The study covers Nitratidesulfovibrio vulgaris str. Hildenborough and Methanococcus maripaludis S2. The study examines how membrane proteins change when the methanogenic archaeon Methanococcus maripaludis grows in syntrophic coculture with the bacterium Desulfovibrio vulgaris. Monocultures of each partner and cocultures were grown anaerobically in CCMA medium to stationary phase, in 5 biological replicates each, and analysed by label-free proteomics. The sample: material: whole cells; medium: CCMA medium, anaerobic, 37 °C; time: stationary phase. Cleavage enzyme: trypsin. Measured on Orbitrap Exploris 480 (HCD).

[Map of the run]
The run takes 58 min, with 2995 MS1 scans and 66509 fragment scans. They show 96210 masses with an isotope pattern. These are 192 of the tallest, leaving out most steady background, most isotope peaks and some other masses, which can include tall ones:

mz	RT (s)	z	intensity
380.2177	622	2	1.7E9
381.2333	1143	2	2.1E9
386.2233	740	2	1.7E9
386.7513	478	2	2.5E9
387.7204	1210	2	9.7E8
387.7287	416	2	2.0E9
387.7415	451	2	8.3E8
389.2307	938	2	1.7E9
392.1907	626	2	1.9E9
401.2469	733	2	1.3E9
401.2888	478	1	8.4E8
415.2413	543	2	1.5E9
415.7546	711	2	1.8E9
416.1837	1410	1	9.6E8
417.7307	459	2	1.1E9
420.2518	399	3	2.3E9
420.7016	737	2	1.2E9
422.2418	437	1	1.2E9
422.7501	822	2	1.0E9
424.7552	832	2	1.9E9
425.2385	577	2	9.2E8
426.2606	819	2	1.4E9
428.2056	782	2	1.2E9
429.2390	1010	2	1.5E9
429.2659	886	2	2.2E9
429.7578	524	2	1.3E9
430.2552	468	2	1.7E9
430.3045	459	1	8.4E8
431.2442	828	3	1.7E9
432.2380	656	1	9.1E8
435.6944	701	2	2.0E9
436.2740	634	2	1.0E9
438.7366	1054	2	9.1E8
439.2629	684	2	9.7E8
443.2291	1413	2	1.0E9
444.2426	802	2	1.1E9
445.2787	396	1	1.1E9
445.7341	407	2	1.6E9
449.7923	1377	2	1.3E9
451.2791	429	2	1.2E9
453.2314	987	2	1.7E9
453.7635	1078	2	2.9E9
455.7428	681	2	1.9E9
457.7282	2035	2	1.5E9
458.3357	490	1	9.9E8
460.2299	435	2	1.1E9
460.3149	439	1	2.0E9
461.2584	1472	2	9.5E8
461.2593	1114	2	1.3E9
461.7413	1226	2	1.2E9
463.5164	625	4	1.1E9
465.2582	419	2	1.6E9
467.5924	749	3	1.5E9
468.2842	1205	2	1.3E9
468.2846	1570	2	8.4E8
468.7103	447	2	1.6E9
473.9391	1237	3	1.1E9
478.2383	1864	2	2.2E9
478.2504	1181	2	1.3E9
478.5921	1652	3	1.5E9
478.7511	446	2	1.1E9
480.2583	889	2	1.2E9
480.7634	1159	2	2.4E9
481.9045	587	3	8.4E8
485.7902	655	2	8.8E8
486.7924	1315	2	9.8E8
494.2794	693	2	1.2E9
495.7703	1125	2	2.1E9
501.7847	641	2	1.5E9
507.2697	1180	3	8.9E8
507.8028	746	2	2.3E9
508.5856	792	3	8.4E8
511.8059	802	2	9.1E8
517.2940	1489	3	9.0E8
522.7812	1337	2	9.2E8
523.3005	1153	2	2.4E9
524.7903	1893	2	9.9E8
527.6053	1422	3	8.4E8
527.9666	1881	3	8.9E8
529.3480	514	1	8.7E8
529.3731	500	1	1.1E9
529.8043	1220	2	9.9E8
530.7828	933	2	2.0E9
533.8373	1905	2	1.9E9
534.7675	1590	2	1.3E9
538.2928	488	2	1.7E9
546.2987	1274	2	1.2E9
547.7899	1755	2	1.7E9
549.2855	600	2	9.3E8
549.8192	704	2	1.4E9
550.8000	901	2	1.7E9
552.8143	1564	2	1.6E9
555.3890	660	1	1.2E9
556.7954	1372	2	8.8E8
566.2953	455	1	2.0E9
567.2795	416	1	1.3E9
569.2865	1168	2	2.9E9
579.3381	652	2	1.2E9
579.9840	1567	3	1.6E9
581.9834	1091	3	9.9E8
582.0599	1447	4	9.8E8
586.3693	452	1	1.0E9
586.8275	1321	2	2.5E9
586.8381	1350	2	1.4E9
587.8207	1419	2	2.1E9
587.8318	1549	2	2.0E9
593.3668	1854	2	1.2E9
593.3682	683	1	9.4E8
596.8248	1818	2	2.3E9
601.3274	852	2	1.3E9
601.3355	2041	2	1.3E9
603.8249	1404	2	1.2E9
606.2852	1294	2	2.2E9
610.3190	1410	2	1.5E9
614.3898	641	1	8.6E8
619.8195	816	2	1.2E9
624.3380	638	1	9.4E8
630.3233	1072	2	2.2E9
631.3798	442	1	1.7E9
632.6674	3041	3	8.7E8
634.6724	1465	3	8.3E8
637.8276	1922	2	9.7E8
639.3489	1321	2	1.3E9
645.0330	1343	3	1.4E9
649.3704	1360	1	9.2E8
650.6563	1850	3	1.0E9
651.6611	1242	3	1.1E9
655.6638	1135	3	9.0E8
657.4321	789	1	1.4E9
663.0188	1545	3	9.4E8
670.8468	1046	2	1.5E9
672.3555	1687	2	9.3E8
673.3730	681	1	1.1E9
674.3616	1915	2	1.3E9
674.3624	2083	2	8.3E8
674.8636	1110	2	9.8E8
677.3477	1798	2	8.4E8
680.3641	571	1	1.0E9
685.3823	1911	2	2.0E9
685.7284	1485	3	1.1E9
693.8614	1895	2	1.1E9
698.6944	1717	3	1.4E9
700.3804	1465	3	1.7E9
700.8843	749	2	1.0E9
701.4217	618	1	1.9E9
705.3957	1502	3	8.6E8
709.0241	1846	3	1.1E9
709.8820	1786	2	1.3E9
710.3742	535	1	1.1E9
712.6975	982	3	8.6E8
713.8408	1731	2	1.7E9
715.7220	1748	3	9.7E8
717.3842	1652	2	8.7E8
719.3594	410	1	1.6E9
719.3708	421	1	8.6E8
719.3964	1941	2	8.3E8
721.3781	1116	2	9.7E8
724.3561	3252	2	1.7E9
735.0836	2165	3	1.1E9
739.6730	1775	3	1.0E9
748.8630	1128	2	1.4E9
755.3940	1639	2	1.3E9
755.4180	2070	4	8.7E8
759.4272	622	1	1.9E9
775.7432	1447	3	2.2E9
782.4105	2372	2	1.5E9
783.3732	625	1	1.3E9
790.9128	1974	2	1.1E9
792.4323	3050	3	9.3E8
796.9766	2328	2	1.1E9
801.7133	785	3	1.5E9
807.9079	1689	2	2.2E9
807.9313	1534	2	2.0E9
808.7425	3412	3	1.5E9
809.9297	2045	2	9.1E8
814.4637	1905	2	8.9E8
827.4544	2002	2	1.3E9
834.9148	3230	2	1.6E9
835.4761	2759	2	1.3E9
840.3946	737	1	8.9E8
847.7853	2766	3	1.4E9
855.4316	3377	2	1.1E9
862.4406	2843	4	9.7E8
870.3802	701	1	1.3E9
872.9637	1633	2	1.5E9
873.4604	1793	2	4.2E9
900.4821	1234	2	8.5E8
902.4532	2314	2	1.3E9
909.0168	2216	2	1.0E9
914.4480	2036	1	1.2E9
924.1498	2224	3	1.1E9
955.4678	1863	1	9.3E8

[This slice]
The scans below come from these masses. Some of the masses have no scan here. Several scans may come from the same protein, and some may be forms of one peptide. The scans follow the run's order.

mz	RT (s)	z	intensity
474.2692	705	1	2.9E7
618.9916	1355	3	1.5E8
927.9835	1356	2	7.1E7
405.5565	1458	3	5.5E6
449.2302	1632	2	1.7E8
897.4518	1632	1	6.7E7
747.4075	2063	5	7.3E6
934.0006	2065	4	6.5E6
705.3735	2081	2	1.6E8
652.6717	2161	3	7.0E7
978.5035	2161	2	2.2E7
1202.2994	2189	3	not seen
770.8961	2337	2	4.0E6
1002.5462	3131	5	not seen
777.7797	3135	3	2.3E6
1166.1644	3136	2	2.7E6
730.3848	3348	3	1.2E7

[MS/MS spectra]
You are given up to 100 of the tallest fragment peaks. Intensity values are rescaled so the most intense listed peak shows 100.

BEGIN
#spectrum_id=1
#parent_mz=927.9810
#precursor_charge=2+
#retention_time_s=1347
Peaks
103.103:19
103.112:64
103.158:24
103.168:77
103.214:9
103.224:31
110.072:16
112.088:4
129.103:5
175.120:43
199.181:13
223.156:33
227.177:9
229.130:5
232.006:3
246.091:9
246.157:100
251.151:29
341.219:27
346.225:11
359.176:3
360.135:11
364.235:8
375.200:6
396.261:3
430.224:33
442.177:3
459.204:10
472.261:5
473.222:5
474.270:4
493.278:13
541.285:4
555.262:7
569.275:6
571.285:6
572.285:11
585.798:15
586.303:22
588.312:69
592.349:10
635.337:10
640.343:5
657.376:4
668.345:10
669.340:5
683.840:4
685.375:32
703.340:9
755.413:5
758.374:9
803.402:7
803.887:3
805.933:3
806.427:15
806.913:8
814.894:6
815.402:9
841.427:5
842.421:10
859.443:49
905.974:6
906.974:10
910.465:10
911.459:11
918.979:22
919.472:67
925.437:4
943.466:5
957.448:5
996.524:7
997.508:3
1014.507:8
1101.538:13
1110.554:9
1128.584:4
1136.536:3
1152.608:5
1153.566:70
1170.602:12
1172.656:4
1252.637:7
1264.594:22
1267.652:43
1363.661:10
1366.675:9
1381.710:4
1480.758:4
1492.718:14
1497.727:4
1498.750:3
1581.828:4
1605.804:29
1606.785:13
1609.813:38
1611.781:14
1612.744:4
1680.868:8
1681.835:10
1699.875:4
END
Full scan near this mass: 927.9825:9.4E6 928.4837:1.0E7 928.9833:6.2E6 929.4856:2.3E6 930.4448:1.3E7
First choice: IINMNVPVDRDNVEAR [confident]
Source protein: Heat shock protein, Hsp20 family (DVU_2441, Q729B1, Nitratidesulfovibrio vulgaris)
Labelled peaks:
175.120,y1
246.157,y2
375.200,y3
474.270,y4
588.312,y5
703.340,y6
859.443,y7
1170.602,y10
585.798,y10²⁺
635.337,y11²⁺
814.894,y14²⁺
227.177,b2
341.219,b3
472.261,b4
586.303,b5
685.375,b6
996.524,b9
1152.608,b10
1267.652,b11
1381.710,b12
1480.758,b13
1609.813,b14
1680.868,b15
229.130,y2-NH3
571.285,y5-NH3
841.427,y7-H2O
842.421,y7-NH3
957.448,y8-NH3
1153.566,y10-NH3
1252.637,y11-NH3
1366.675,y12-NH3
683.840,y12-NH3²⁺
1497.727,y13-NH3
1611.781,y14-NH3
569.275,b5-NH3
668.345,b6-NH3
1363.661,b12-H2O
199.181,a2
657.376,a6
918.979,parent-H2O²⁺
919.472,parent-NH3²⁺
246.091,NM internal
359.176,INM internal
360.135,NMN internal
459.204,NMNV internal
473.222,INMN internal
112.088,immonium R-NH3
815.402,y14²⁺ iso1
Another precursor seems to contribute: HIIEVYSANAYKYER/2 at m/z 928.47, with b2 251.151, b3 364.235, b4 493.278, b5 592.349, b6 755.413, y7 943.466, y8 1014.507, y9 1101.538, y10 1264.594, y12 1492.718, y13 1605.804, b14 1681.835

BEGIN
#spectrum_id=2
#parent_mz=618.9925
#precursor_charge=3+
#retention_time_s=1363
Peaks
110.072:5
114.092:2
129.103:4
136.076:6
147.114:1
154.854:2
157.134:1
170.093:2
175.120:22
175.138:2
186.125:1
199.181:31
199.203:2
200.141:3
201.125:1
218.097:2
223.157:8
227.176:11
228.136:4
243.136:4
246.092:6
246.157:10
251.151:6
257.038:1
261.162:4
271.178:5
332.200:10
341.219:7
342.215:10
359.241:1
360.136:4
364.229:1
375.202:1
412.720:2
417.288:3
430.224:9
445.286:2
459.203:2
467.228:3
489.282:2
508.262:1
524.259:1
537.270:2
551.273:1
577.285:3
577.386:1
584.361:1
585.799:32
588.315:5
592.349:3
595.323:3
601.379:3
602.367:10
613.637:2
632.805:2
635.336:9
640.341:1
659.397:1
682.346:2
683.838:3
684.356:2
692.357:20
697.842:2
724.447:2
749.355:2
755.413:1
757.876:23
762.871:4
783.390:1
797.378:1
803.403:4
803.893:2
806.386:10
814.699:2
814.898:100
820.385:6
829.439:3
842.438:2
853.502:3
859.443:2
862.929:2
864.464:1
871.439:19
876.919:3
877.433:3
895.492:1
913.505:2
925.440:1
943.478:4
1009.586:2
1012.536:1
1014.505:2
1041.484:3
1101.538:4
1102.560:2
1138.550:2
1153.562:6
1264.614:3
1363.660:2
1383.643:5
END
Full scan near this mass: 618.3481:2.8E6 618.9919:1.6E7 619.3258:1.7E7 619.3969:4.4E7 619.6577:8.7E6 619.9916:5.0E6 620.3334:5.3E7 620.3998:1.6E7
The same neutral mass as scan 1, at another charge and at about the same time. The peaks in common include scan 1's y1, y2, y3, y5, y7, y10²⁺, y11²⁺ and y14²⁺.
First choice: IINMNVPVDRDNVEAR [confident]
Source protein: Heat shock protein, Hsp20 family (DVU_2441, Q729B1, Nitratidesulfovibrio vulgaris)
Labelled peaks:
175.120,y1
246.157,y2
375.202,y3
588.315,y5
859.443,y7
430.224,y7²⁺
537.270,y9²⁺
585.799,y10²⁺
635.336,y11²⁺
692.357,y12²⁺
757.876,y13²⁺
814.898,y14²⁺
871.439,y15²⁺
227.176,b2
341.219,b3
1153.562,y10-NH3
577.285,y10-NH3²⁺
683.838,y12-NH3²⁺
749.355,y13-NH3²⁺
806.386,y14-NH3²⁺
862.929,y15-NH3²⁺
864.464,b8-NH3
682.346,b12-H2O²⁺
199.181,a2
200.141,IN-CO internal
218.097,NM-CO internal
228.136,IN internal
246.092,NM internal
360.136,NMN internal
459.203,NMNV internal
Another precursor seems to contribute: HIIEVYSANAYKYER/3 at m/z 619.32, with b2 251.151, y3 467.228, b5 592.349, y4 595.323, b6 755.413, y8 1014.505, y9 1101.538

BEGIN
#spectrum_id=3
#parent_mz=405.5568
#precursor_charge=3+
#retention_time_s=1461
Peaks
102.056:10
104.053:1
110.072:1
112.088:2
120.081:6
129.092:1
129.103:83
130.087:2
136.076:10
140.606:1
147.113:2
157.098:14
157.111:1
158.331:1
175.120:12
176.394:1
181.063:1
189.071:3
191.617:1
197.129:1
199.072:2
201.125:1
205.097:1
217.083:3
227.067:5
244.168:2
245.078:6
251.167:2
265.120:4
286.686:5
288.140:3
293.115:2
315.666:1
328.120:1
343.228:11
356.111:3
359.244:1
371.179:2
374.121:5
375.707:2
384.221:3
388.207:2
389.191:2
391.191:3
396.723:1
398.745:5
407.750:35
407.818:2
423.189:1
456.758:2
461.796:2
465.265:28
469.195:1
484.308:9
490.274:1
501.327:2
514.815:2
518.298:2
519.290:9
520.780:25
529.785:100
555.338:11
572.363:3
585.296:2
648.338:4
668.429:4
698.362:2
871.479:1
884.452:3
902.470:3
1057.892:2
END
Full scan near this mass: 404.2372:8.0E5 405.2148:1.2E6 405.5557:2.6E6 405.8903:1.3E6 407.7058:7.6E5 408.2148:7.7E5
First choice: GVEDELAGLRR [confident]
Source protein: HTH merR-type domain-containing protein (DVU_3186, Q725K8, Nitratidesulfovibrio vulgaris)
Labelled peaks:
175.120,y1
501.327,y4
251.167,y4²⁺
572.363,y5
286.686,y5²⁺
343.228,y6²⁺
407.750,y7²⁺
465.265,y8²⁺
529.785,y9²⁺
157.098,b2
520.780,b10²⁺
555.338,y5-NH3
668.429,y6-NH3
398.745,y7-H2O²⁺
129.103,a2
217.083,ED-CO internal
227.067,ED-H2O internal
245.078,ED internal
356.111,EDE-H2O internal
374.121,EDE internal
102.056,immonium E
112.088,immonium R-NH3

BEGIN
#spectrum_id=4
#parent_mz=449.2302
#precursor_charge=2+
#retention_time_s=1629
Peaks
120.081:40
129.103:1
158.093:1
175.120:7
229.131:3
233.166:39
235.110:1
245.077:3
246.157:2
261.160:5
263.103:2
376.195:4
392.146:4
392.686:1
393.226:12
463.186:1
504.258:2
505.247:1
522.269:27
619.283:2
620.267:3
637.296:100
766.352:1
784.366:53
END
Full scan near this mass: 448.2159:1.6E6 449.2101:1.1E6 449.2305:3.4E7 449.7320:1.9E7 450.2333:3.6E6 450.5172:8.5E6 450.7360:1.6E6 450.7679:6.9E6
First choice: LFDEFAR [confident]
Source protein: Heat shock protein, Hsp20 family (DVU_2441, Q729B1, Nitratidesulfovibrio vulgaris)
Labelled peaks:
175.120,y1
246.157,y2
393.226,y3
522.269,y4
637.296,y5
784.366,y6
392.686,y6²⁺
261.160,b2
158.093,y1-NH3
229.131,y2-NH3
504.258,y4-H2O
505.247,y4-NH3
619.283,y5-H2O
620.267,y5-NH3
766.352,y6-H2O
233.166,a2
235.110,FD-CO internal
245.077,DE internal
263.103,FD internal
392.146,FDE internal
463.186,DEFA internal
120.081,immonium F

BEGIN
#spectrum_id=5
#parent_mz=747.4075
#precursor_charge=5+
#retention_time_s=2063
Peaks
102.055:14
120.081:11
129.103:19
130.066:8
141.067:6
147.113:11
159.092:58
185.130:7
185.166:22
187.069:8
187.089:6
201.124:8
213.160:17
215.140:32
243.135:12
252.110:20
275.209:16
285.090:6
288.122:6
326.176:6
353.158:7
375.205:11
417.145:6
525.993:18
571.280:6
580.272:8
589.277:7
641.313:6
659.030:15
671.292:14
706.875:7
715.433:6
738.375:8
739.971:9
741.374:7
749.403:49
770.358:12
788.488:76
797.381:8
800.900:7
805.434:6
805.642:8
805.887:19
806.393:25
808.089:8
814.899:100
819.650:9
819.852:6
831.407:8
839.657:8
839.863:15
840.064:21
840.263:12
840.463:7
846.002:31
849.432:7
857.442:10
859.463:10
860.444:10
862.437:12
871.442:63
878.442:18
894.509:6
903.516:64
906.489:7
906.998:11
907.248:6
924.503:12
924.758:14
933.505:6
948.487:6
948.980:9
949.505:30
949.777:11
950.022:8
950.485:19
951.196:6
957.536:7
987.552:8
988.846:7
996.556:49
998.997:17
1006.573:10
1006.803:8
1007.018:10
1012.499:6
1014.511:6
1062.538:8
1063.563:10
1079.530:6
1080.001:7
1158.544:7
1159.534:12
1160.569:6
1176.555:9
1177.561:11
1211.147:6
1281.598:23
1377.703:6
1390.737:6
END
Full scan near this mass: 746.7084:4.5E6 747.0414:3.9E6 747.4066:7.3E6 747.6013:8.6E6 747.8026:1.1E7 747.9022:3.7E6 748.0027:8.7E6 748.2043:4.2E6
First choice: NHTFGNVLERPFSEIWDDPNIELLHKLKDKK [probable]
Source protein: Pre-heme d1 synthase (DVU_0857, Q72DS2, Nitratidesulfovibrio vulgaris)
Labelled peaks:
147.113,y1
275.209,y2
788.488,y13²⁺
525.993,y13³⁺
846.002,y14²⁺
903.516,y15²⁺
996.556,y16²⁺
252.110,b2
353.158,b3
671.292,b6
770.358,b7
1012.499,b9
814.899,b14²⁺
871.442,b15²⁺
129.103,y1-H2O
894.509,y15-H2O²⁺
987.552,y16-H2O²⁺
741.374,b13-H2O²⁺
805.887,b14-H2O²⁺
806.393,b14-NH3²⁺
862.437,b15-H2O²⁺
1176.555,b20-NH3²⁺
185.166,VL-CO internal
213.160,VL internal
215.140,LE-CO internal
243.135,LE internal
417.145,WDD internal
102.055,immonium E
120.081,immonium F
159.092,immonium W

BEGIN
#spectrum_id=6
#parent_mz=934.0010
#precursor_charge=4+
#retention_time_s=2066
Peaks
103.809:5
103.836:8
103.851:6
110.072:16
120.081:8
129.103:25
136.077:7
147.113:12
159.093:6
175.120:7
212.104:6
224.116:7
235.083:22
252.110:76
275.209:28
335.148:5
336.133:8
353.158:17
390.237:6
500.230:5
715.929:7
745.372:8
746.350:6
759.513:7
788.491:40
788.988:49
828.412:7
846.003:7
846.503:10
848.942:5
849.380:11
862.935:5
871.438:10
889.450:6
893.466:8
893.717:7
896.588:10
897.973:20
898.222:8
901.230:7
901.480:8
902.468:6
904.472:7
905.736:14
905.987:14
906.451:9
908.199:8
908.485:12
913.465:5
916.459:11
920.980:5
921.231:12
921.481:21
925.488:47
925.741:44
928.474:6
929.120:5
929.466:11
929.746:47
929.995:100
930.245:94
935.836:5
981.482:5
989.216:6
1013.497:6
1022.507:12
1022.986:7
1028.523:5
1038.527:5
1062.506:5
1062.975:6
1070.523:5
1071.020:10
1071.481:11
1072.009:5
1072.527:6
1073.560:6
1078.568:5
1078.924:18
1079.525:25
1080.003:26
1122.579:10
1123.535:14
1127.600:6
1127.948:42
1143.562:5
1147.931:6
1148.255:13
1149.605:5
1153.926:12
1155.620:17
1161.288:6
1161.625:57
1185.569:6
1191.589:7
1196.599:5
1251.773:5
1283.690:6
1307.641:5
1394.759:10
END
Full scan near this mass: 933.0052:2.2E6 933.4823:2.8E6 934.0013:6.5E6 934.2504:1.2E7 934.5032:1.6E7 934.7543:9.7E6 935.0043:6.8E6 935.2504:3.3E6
The same neutral mass as scan 5, at another charge and at about the same time. Shared peaks include scan 5's b2, b3, b15²⁺, y1, y2, y13²⁺ and y14²⁺.
First choice: NHTFGNVLERPFSEIWDDPNIELLHKLKDKK [probable]
Source protein: Pre-heme d1 synthase (DVU_0857, Q72DS2, Nitratidesulfovibrio vulgaris)
Labelled peaks:
147.113,y1
275.209,y2
390.237,y3
759.513,y6
1251.773,y10
788.491,y13²⁺
846.003,y14²⁺
1078.568,y27³⁺
1127.600,y28³⁺
1161.288,y29³⁺
252.110,b2
353.158,b3
500.230,b4
871.438,b15²⁺
129.103,y1-H2O
235.083,b2-NH3
335.148,b3-H2O
336.133,b3-NH3
862.935,b15-NH3²⁺
224.116,a2
929.746,parent-NH3⁴⁺
110.072,immonium H
120.081,immonium F
159.093,immonium W
788.988,y13²⁺ iso1
846.503,y14²⁺ iso1
929.995,parent-NH3⁴⁺ iso1
930.245,parent-NH3⁴⁺ iso2

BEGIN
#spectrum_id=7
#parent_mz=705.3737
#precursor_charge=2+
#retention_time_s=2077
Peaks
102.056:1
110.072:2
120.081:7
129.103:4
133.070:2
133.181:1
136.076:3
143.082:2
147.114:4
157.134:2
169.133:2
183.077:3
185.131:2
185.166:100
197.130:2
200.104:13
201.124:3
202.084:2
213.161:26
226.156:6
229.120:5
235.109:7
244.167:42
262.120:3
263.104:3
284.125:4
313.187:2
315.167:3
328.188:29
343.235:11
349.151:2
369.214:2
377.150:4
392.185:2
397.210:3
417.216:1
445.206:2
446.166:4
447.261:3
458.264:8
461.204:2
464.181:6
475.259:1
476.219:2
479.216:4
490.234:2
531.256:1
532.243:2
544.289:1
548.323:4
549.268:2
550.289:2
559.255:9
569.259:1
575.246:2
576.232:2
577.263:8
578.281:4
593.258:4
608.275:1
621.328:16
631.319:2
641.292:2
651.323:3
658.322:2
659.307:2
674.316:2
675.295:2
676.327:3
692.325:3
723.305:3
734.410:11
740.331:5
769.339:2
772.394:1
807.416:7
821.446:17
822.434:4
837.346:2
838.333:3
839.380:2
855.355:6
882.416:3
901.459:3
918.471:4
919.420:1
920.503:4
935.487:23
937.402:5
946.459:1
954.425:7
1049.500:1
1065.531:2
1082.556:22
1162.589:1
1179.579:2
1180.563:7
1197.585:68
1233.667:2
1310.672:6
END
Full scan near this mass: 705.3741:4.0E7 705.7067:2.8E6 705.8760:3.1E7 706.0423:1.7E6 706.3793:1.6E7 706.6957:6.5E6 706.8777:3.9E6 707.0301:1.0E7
First choice: VIDFNSLYDVPK [confident]
Source protein: Heat shock protein, Hsp20 family (DVU_2441, Q729B1, Nitratidesulfovibrio vulgaris)
Labelled peaks:
147.114,y1
244.167,y2
343.235,y3
458.264,y4
621.328,y5
734.410,y6
821.446,y7
935.487,y8
1082.556,y9
1197.585,y10
1310.672,y11
213.161,b2
328.188,b3
475.259,b4
676.327,b6
129.103,y1-H2O
226.156,y2-H2O
1065.531,y9-NH3
1179.579,y10-H2O
1180.563,y10-NH3
658.322,b6-H2O
659.307,b6-NH3
772.394,b7-NH3
1049.500,b9-H2O
185.166,a2
447.261,a4
169.133,VP-CO internal
197.130,VP internal
201.124,SL internal
202.084,NS internal
229.120,ID internal
235.109,DF-CO internal
262.120,FN internal
263.104,DF internal
315.167,NSL internal
349.151,FNS internal
377.150,DFN internal
392.185,LYD internal
464.181,DFNS internal
479.216,SLYD internal
490.234,IDFN internal
120.081,immonium F
136.076,immonium Y

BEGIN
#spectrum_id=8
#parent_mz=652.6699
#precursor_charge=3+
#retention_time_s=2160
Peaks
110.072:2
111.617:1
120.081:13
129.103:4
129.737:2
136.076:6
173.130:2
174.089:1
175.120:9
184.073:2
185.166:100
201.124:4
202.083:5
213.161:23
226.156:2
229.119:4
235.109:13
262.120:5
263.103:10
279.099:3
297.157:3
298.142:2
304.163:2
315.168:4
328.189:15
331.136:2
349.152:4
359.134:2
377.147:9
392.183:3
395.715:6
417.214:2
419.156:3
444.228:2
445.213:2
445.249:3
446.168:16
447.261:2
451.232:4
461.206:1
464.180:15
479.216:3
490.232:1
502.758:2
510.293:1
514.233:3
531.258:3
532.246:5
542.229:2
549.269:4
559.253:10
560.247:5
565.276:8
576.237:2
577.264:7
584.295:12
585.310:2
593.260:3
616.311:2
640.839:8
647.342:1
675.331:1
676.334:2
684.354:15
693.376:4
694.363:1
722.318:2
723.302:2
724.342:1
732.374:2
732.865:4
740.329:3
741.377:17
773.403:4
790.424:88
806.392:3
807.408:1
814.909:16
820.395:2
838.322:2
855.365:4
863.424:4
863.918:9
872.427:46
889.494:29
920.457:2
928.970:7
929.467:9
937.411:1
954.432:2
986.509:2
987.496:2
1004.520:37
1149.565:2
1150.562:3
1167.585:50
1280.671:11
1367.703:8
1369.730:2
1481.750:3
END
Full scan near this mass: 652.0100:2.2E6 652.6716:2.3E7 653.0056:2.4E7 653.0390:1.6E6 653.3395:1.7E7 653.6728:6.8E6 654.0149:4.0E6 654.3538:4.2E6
Against scan 7, the neutral mass is about 546.26 Da heavier. Shared peaks include scan 7's b2, b3 and b6. Shifted by that mass: that scan's y1 to 693.376 (y5 here), y2 to 790.424 (y6 here), y3 to 889.494 (y7 here), y4 to 1004.520 (y8 here), y5 to 1167.585 (y9 here).
First choice: VIDFNSLYDVPKNFER [confident]
Source protein: Heat shock protein, Hsp20 family (DVU_2441, Q729B1, Nitratidesulfovibrio vulgaris)
Labelled peaks:
175.120,y1
304.163,y2
451.232,y3
565.276,y4
693.376,y5
790.424,y6
395.715,y6²⁺
889.494,y7
445.249,y7²⁺
1004.520,y8
1167.585,y9
584.295,y9²⁺
1280.671,y10
640.839,y10²⁺
1367.703,y11
684.354,y11²⁺
1481.750,y12
741.377,y12²⁺
814.909,y13²⁺
872.427,y14²⁺
928.970,y15²⁺
213.161,b2
328.189,b3
676.334,b6
773.403,y6-NH3
986.509,y8-H2O
987.496,y8-NH3
1150.562,y9-NH3
732.374,y12-H2O²⁺
732.865,y12-NH3²⁺
806.392,y13-NH3²⁺
863.424,y14-H2O²⁺
863.918,y14-NH3²⁺
920.457,y15-NH3²⁺
185.166,a2
173.130,SL-CO internal
174.089,NS-CO internal
184.073,NS-H2O internal
201.124,SL internal
202.083,NS internal
226.156,PK internal
229.119,ID internal
235.109,DF-CO internal
262.120,FN internal
263.103,DF internal
279.099,YD internal
297.157,NSL-H2O internal
315.168,NSL internal
349.152,FNS internal
377.147,DFN internal
392.183,LYD internal
464.180,DFNS internal
479.216,SLYD internal
490.232,IDFN internal
616.311,PKNFE internal
120.081,immonium F
136.076,immonium Y
929.467,y15²⁺ iso1

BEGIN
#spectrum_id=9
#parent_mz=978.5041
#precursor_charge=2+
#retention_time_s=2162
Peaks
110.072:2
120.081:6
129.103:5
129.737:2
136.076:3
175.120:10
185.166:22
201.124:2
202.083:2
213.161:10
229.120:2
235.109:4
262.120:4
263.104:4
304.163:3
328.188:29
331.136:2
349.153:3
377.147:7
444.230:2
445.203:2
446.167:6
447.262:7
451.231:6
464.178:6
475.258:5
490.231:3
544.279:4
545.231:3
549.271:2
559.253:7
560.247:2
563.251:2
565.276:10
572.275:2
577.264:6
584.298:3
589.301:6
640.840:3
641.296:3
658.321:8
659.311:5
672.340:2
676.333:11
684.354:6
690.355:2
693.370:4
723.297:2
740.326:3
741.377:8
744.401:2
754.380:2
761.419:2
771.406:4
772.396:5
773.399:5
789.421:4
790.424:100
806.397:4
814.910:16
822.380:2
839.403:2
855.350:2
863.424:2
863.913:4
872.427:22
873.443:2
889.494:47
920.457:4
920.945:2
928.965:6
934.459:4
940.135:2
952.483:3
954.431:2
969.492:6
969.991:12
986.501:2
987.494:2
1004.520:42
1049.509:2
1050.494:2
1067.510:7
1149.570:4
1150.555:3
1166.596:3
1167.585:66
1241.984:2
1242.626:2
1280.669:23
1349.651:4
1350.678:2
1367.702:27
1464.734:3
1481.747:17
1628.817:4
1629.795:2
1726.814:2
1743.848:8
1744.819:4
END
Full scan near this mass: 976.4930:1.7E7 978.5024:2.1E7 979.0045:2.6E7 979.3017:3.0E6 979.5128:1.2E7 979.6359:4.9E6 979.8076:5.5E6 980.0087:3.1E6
Same neutral mass as scan 8, at another charge and at about the same time. The peaks in common include scan 8's y10²⁺, y11, y11²⁺, y12, y12²⁺, y13²⁺, y14²⁺ and y15²⁺.
First choice: VIDFNSLYDVPKNFER [confident]
Source protein: Heat shock protein, Hsp20 family (DVU_2441, Q729B1, Nitratidesulfovibrio vulgaris)
Labelled peaks:
175.120,y1
304.163,y2
451.231,y3
565.276,y4
693.370,y5
790.424,y6
889.494,y7
1004.520,y8
1167.585,y9
584.298,y9²⁺
1280.669,y10
640.840,y10²⁺
1367.702,y11
684.354,y11²⁺
1481.747,y12
741.377,y12²⁺
1628.817,y13
814.910,y13²⁺
1743.848,y14
872.427,y14²⁺
928.965,y15²⁺
213.161,b2
328.188,b3
475.258,b4
589.301,b5
676.333,b6
789.421,b7
952.483,b8
1067.510,b9
773.399,y6-NH3
987.494,y8-NH3
1149.570,y9-H2O
1150.555,y9-NH3
1350.678,y11-NH3
806.397,y13-NH3²⁺
1726.814,y14-NH3
863.424,y14-H2O²⁺
863.913,y14-NH3²⁺
920.457,y15-NH3²⁺
572.275,b5-NH3
658.321,b6-H2O
659.311,b6-NH3
771.406,b7-H2O
772.396,b7-NH3
1049.509,b9-H2O
185.166,a2
447.262,a4
761.419,a7
969.492,parent-H2O²⁺
969.991,parent-NH3²⁺
201.124,SL internal
202.083,NS internal
229.120,ID internal
235.109,DF-CO internal
262.120,FN internal
263.104,DF internal
349.153,FNS internal
377.147,DFN internal
464.178,DFNS internal
490.231,IDFN internal
120.081,immonium F
136.076,immonium Y

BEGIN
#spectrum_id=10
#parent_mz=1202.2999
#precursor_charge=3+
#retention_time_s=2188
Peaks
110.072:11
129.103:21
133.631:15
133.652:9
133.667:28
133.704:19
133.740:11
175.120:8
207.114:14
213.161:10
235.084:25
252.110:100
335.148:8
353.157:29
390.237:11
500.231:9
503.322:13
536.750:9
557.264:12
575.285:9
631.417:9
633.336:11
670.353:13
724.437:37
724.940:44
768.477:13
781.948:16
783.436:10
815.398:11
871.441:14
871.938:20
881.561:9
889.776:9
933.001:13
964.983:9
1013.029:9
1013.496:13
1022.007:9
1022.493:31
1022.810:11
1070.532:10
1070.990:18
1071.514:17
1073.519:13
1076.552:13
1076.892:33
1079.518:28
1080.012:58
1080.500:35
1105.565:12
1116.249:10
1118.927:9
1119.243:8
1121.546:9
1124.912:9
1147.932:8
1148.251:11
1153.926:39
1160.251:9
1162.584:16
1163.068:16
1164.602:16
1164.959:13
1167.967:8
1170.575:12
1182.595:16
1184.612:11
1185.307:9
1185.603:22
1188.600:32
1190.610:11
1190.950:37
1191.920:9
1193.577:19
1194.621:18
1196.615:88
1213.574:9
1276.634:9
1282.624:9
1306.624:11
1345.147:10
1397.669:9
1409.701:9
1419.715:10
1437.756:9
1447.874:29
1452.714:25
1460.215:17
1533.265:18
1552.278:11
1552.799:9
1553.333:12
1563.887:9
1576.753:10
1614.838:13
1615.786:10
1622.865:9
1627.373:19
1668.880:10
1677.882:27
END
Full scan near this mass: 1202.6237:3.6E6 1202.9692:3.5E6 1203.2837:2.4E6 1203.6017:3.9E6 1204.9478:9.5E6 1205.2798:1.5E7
Against scan 6, the neutral mass is about 128.10 Da lighter. The peaks in common include scan 6's b2, b3, b4 and b15²⁺. Moved by the same mass, divided by the ion's charge: that scan's y6 to 631.417 (y5 here), y13²⁺ to 724.437 (y12²⁺ here), y14²⁺ to 781.948 (y13²⁺ here).
First choice: NHTFGNVLERPFSEIWDDPNIELLHKLKDK [probable]
Source protein: Pre-heme d1 synthase (DVU_0857, Q72DS2, Nitratidesulfovibrio vulgaris)
Labelled peaks:
390.237,y3
503.322,y4
631.417,y5
768.477,y6
881.561,y7
1447.874,y12
724.437,y12²⁺
781.948,y13²⁺
1553.333,y26²⁺
252.110,b2
353.157,b3
500.231,b4
871.441,b15²⁺
1079.518,b18²⁺
129.103,y1-H2O
1668.880,y28-NH3²⁺
235.084,b2-NH3
335.148,b3-H2O
1070.990,b18-NH3²⁺
1196.615,parent-NH3³⁺
110.072,immonium H
724.940,y12²⁺ iso1
871.938,b15²⁺ iso1
1080.012,b18²⁺ iso1

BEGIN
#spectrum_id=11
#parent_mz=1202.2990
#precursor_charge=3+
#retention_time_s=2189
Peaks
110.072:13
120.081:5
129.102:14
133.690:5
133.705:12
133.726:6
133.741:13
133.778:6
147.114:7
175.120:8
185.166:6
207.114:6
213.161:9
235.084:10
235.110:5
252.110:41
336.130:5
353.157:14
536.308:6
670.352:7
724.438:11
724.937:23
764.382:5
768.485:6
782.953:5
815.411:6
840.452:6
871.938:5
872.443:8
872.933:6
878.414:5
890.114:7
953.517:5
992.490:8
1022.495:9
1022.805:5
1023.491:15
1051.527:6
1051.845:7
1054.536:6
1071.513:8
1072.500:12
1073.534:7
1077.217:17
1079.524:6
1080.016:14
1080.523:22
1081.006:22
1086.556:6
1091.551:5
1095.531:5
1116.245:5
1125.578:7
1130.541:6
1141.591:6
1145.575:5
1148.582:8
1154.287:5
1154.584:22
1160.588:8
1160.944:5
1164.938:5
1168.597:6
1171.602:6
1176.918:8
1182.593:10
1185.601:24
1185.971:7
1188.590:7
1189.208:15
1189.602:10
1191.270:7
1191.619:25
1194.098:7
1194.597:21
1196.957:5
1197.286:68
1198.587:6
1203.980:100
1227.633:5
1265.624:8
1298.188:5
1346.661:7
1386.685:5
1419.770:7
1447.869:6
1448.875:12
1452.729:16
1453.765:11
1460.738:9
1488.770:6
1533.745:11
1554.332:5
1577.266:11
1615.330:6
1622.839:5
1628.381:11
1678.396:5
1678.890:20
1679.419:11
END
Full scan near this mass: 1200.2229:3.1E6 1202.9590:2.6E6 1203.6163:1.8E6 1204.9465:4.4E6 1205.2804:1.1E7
Same precursor as scan 10 and at about the same time. Shared peaks include scan 10's b2, b3, b18²⁺, y6, y12 and y12²⁺.
First choice: NHTFGNVLERPFSEIWDDPNIELLHKLKDK [possible]
Source protein: Pre-heme d1 synthase (DVU_0857, Q72DS2, Nitratidesulfovibrio vulgaris), if the peptide is right
Labelled peaks:
147.114,y1
768.485,y6
1447.869,y12
724.438,y12²⁺
252.110,b2
353.157,b3
1168.597,b10
1265.624,b11
1079.524,b18²⁺
129.102,y1-H2O
235.084,b2-NH3
336.130,b3-NH3
110.072,immonium H
120.081,immonium F
1080.016,b18²⁺ iso1
1080.523,b18²⁺ iso2

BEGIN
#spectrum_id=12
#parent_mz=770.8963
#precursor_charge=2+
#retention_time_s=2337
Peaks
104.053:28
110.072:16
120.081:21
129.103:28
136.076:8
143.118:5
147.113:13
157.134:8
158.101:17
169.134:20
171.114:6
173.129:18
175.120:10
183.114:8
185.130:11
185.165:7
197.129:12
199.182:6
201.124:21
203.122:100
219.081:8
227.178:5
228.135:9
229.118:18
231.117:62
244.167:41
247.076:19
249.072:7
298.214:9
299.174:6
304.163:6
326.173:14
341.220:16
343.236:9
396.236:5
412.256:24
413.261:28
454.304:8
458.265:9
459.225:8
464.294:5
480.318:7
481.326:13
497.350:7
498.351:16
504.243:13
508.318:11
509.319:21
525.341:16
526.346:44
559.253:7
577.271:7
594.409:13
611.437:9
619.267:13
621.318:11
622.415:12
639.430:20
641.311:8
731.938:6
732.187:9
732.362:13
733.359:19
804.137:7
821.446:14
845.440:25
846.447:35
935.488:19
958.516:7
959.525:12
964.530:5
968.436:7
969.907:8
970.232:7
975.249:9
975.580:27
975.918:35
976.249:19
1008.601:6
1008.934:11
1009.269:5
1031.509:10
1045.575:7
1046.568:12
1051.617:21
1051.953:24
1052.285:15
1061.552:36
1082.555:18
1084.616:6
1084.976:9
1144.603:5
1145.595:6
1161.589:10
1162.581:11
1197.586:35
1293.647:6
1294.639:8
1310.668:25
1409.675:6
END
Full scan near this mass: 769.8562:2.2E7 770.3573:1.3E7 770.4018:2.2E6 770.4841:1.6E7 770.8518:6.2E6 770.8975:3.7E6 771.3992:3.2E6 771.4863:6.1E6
Against scan 7, the neutral mass is about 131.05 Da heavier. The peaks in common include scan 7's y2, y3, y4, y7, y8, y9, y10 and y11. Moved by the same mass: that scan's b3 to 459.225 (b4 here).
First choice: MVIDFNSLYDVPK [confident]
Source protein: Heat shock protein, Hsp20 family (DVU_2441, Q729B1, Nitratidesulfovibrio vulgaris)
Labelled peaks:
147.113,y1
244.167,y2
343.236,y3
458.265,y4
821.446,y7
935.488,y8
1082.555,y9
1197.586,y10
1310.668,y11
231.117,b2
459.225,b4
129.103,y1-H2O
1293.647,y11-NH3
203.122,a2
104.053,immonium M
120.081,immonium F
136.076,immonium Y

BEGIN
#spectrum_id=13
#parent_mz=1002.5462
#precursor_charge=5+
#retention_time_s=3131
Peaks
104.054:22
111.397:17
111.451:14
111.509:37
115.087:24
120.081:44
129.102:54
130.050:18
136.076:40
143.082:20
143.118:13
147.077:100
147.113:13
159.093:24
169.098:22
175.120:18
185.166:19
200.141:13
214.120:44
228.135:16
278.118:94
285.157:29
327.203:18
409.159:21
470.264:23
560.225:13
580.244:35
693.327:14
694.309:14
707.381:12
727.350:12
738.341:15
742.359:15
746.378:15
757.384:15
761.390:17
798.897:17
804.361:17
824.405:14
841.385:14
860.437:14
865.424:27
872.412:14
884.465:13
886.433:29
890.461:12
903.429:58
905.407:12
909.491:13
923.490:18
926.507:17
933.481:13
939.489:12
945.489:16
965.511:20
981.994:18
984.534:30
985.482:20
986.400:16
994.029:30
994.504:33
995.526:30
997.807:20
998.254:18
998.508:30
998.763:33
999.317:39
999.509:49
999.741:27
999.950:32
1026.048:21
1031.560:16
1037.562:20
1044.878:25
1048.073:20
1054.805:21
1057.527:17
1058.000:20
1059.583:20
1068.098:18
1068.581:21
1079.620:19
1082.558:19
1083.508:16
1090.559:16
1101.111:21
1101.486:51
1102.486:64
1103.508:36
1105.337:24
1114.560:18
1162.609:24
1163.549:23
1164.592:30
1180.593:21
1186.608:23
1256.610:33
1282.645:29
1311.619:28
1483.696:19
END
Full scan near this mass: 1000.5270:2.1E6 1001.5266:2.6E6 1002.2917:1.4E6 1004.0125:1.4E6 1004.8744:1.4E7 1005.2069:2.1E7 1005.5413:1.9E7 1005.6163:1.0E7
First choice: unassigned

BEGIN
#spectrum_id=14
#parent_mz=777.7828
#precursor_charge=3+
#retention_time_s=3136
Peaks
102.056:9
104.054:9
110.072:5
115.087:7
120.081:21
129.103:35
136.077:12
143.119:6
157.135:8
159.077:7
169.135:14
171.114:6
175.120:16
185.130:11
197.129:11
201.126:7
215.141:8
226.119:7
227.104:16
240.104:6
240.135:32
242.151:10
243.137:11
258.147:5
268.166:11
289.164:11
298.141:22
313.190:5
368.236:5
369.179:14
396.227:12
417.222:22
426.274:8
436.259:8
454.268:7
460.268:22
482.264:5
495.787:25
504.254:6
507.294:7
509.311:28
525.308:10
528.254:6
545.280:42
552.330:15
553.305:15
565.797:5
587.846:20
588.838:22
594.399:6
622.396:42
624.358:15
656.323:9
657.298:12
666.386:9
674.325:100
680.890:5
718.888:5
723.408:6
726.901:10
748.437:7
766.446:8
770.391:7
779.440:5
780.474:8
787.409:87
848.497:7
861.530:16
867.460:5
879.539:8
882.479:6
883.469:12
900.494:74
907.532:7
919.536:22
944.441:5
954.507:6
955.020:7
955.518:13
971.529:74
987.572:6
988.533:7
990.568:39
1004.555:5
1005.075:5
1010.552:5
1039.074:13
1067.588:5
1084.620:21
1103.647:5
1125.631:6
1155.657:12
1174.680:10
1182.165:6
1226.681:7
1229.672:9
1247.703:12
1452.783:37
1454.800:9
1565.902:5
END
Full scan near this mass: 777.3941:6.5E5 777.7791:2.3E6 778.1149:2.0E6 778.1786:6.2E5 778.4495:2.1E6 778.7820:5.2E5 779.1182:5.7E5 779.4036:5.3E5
First choice: ASVPVAGALLPEAALALLEQQNR [probable]
Source protein: HTH merR-type domain-containing protein (DVU_3186, Q725K8, Nitratidesulfovibrio vulgaris)
Labelled peaks:
175.120,y1
289.164,y2
417.222,y3
545.280,y4
674.325,y5
787.409,y6
900.494,y7
971.529,y8
1084.620,y9
1155.657,y10
1226.681,y11
1452.783,y13
726.901,y13²⁺
159.077,b2
258.147,b3
454.268,b5
525.308,b6
766.446,b9
879.539,b10
1247.703,b14
528.254,y4-NH3
656.323,y5-H2O
657.298,y5-NH3
770.391,y6-NH3
882.479,y7-H2O
883.469,y7-NH3
954.507,y8-NH3
1067.588,y9-NH3
240.135,b3-H2O
436.259,b5-H2O
507.294,b6-H2O
748.437,b9-H2O
861.530,b10-H2O
426.274,a5
143.119,VA-CO internal
157.135,AL-CO internal
169.135,VP-CO internal
171.114,VA internal
185.130,AL internal
197.129,VP internal
215.141,LE-CO internal
227.104,PE internal
242.151,GAL internal
243.137,LE internal
268.166,PVA internal
298.141,PEA internal
313.190,AGAL internal
369.179,PEAA internal
396.227,PVAGA internal
482.264,PEAAL internal
509.311,PVAGAL internal
553.305,PEAALA internal
102.056,immonium E

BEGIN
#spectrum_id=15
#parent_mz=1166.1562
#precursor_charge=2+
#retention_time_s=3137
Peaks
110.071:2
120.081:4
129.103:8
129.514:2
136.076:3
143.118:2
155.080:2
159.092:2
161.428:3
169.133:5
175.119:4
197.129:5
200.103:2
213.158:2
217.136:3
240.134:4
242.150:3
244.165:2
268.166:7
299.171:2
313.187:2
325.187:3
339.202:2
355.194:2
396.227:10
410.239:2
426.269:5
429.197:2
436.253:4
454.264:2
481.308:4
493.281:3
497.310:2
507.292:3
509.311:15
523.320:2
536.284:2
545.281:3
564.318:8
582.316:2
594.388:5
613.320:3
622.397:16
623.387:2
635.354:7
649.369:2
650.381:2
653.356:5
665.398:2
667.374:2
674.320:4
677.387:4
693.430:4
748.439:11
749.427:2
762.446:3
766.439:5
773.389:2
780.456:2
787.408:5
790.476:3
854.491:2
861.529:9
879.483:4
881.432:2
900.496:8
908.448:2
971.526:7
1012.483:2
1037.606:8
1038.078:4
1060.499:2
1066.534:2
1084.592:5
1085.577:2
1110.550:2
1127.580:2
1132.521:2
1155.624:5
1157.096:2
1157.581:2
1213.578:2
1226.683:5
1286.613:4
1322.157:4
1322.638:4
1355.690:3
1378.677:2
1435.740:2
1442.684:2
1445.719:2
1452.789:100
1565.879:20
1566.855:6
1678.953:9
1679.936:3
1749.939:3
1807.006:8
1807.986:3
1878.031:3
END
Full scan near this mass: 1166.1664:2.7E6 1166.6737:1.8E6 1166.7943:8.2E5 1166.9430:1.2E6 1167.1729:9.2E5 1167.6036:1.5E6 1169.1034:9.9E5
The same neutral mass as scan 14, in a different charge state and at about the same time. Shared peaks include that scan's y1, y4, y5, y6, y7, y8, y11 and y13.
First choice: ASVPVAGALLPEAALALLEQQNR [confident]
Source protein: HTH merR-type domain-containing protein (DVU_3186, Q725K8, Nitratidesulfovibrio vulgaris)
Labelled peaks:
175.119,y1
545.281,y4
674.320,y5
787.408,y6
900.496,y7
971.526,y8
1084.592,y9
1226.683,y11
1452.789,y13
1565.879,y14
1678.953,y15
1807.006,y17
1878.031,y18
1037.606,y20²⁺
355.194,b4
454.264,b5
582.316,b7
653.356,b8
766.439,b9
1435.740,y13-NH3
240.134,b3-H2O
436.253,b5-H2O
507.292,b6-H2O
564.318,b7-H2O
635.354,b8-H2O
748.439,b9-H2O
861.529,b10-H2O
426.269,a5
169.133,VP-CO internal
197.129,VP internal
200.103,AGA internal
242.150,GAL internal
268.166,PVA internal
299.171,VAGA internal
313.187,AGAL internal
325.187,PVAG internal
396.227,PVAGA internal
509.311,PVAGAL internal

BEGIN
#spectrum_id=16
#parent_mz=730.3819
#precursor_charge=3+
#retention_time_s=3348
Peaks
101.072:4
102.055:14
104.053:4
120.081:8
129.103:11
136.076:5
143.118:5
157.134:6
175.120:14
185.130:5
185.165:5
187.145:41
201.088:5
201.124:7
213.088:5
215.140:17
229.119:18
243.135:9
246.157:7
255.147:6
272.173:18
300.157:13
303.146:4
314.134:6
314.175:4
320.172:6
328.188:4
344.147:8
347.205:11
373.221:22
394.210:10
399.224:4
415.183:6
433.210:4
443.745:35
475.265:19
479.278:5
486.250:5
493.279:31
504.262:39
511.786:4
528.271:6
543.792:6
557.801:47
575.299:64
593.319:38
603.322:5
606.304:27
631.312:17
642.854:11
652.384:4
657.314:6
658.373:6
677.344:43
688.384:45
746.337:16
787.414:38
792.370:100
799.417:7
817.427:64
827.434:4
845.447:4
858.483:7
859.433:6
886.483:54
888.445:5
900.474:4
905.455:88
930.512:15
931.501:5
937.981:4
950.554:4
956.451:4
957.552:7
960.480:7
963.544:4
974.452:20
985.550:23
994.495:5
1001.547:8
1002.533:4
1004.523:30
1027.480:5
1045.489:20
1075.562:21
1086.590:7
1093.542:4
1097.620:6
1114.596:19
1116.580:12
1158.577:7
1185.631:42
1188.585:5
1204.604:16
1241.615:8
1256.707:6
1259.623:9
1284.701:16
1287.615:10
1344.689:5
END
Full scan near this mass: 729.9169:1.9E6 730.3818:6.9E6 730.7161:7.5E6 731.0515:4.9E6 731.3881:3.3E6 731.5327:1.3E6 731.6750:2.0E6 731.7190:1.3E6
First choice: YRPGALEVVEAVLDAMQTAR [probable]
Source protein: HTH merR-type domain-containing protein (DVU_3186, Q725K8, Nitratidesulfovibrio vulgaris)
Labelled peaks:
175.120,y1
246.157,y2
347.205,y3
475.265,y4
606.304,y5
677.344,y6
792.370,y7
905.455,y8
1004.523,y9
1075.562,y10
1204.604,y11
320.172,b2
658.373,b6
787.414,b7
394.210,b7²⁺
886.483,b8
443.745,b8²⁺
985.550,b9
493.279,b9²⁺
1114.596,b10
557.801,b10²⁺
1185.631,b11
593.319,b11²⁺
1284.701,b12
642.854,b12²⁺
303.146,b2-NH3
858.483,a8
957.552,a9
1256.707,a12
157.134,AL-CO internal
185.130,AL internal
201.088,EA internal
201.124,EV-CO internal
215.140,LE-CO internal
229.119,EV internal
243.135,LE internal
300.157,VEA internal
314.175,ALE internal
328.188,EVV internal
399.224,VVEA internal
101.072,immonium Q
102.055,immonium E
104.053,immonium M
136.076,immonium Y

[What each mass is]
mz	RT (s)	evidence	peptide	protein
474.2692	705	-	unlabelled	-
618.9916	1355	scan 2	IINMNVPVDRDNVEAR	Heat shock protein, Hsp20 family (Q729B1)
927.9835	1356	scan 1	IINMNVPVDRDNVEAR	Heat shock protein, Hsp20 family (Q729B1)
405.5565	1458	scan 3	GVEDELAGLRR	HTH merR-type domain-containing protein (Q725K8)
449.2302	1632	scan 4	LFDEFAR	Heat shock protein, Hsp20 family (Q729B1)
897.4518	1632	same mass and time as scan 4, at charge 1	LFDEFAR	Heat shock protein, Hsp20 family (Q729B1)
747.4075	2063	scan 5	NHTFGNVLERPFSEIWDDPNIELLHKLKDKK	Pre-heme d1 synthase (Q72DS2)
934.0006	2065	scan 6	NHTFGNVLERPFSEIWDDPNIELLHKLKDKK	Pre-heme d1 synthase (Q72DS2)
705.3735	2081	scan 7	VIDFNSLYDVPK	Heat shock protein, Hsp20 family (Q729B1)
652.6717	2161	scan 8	VIDFNSLYDVPKNFER	Heat shock protein, Hsp20 family (Q729B1)
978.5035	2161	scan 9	VIDFNSLYDVPKNFER	Heat shock protein, Hsp20 family (Q729B1)
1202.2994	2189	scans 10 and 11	NHTFGNVLERPFSEIWDDPNIELLHKLKDK	Pre-heme d1 synthase (Q72DS2)
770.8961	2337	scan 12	MVIDFNSLYDVPK	Heat shock protein, Hsp20 family (Q729B1)
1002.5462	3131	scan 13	unlabelled	-
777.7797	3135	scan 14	ASVPVAGALLPEAALALLEQQNR	HTH merR-type domain-containing protein (Q725K8)
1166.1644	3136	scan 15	ASVPVAGALLPEAALALLEQQNR	HTH merR-type domain-containing protein (Q725K8)
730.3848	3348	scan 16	YRPGALEVVEAVLDAMQTAR	HTH merR-type domain-containing protein (Q725K8)

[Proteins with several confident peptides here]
- Scans 1, 2, 4, 7, 8, 9 and 12: 5 peptides of Heat shock protein, Hsp20 family (DVU_2441, Q729B1, Nitratidesulfovibrio vulgaris). These scans cover residues 1-24 and 96-111 of its 136 residues.
- Scans 3, 14, 15 and 16: 3 peptides of HTH merR-type domain-containing protein (DVU_3186, Q725K8, Nitratidesulfovibrio vulgaris). These scans cover residues 96-115, 173-195 and 223-233 of its 273 residues.
- Scans 5, 6 and 10: 2 peptides of Pre-heme d1 synthase (DVU_0857, Q72DS2, Nitratidesulfovibrio vulgaris). These scans cover residues 316-346 of its 393 residues. Scan 11 may belong here too.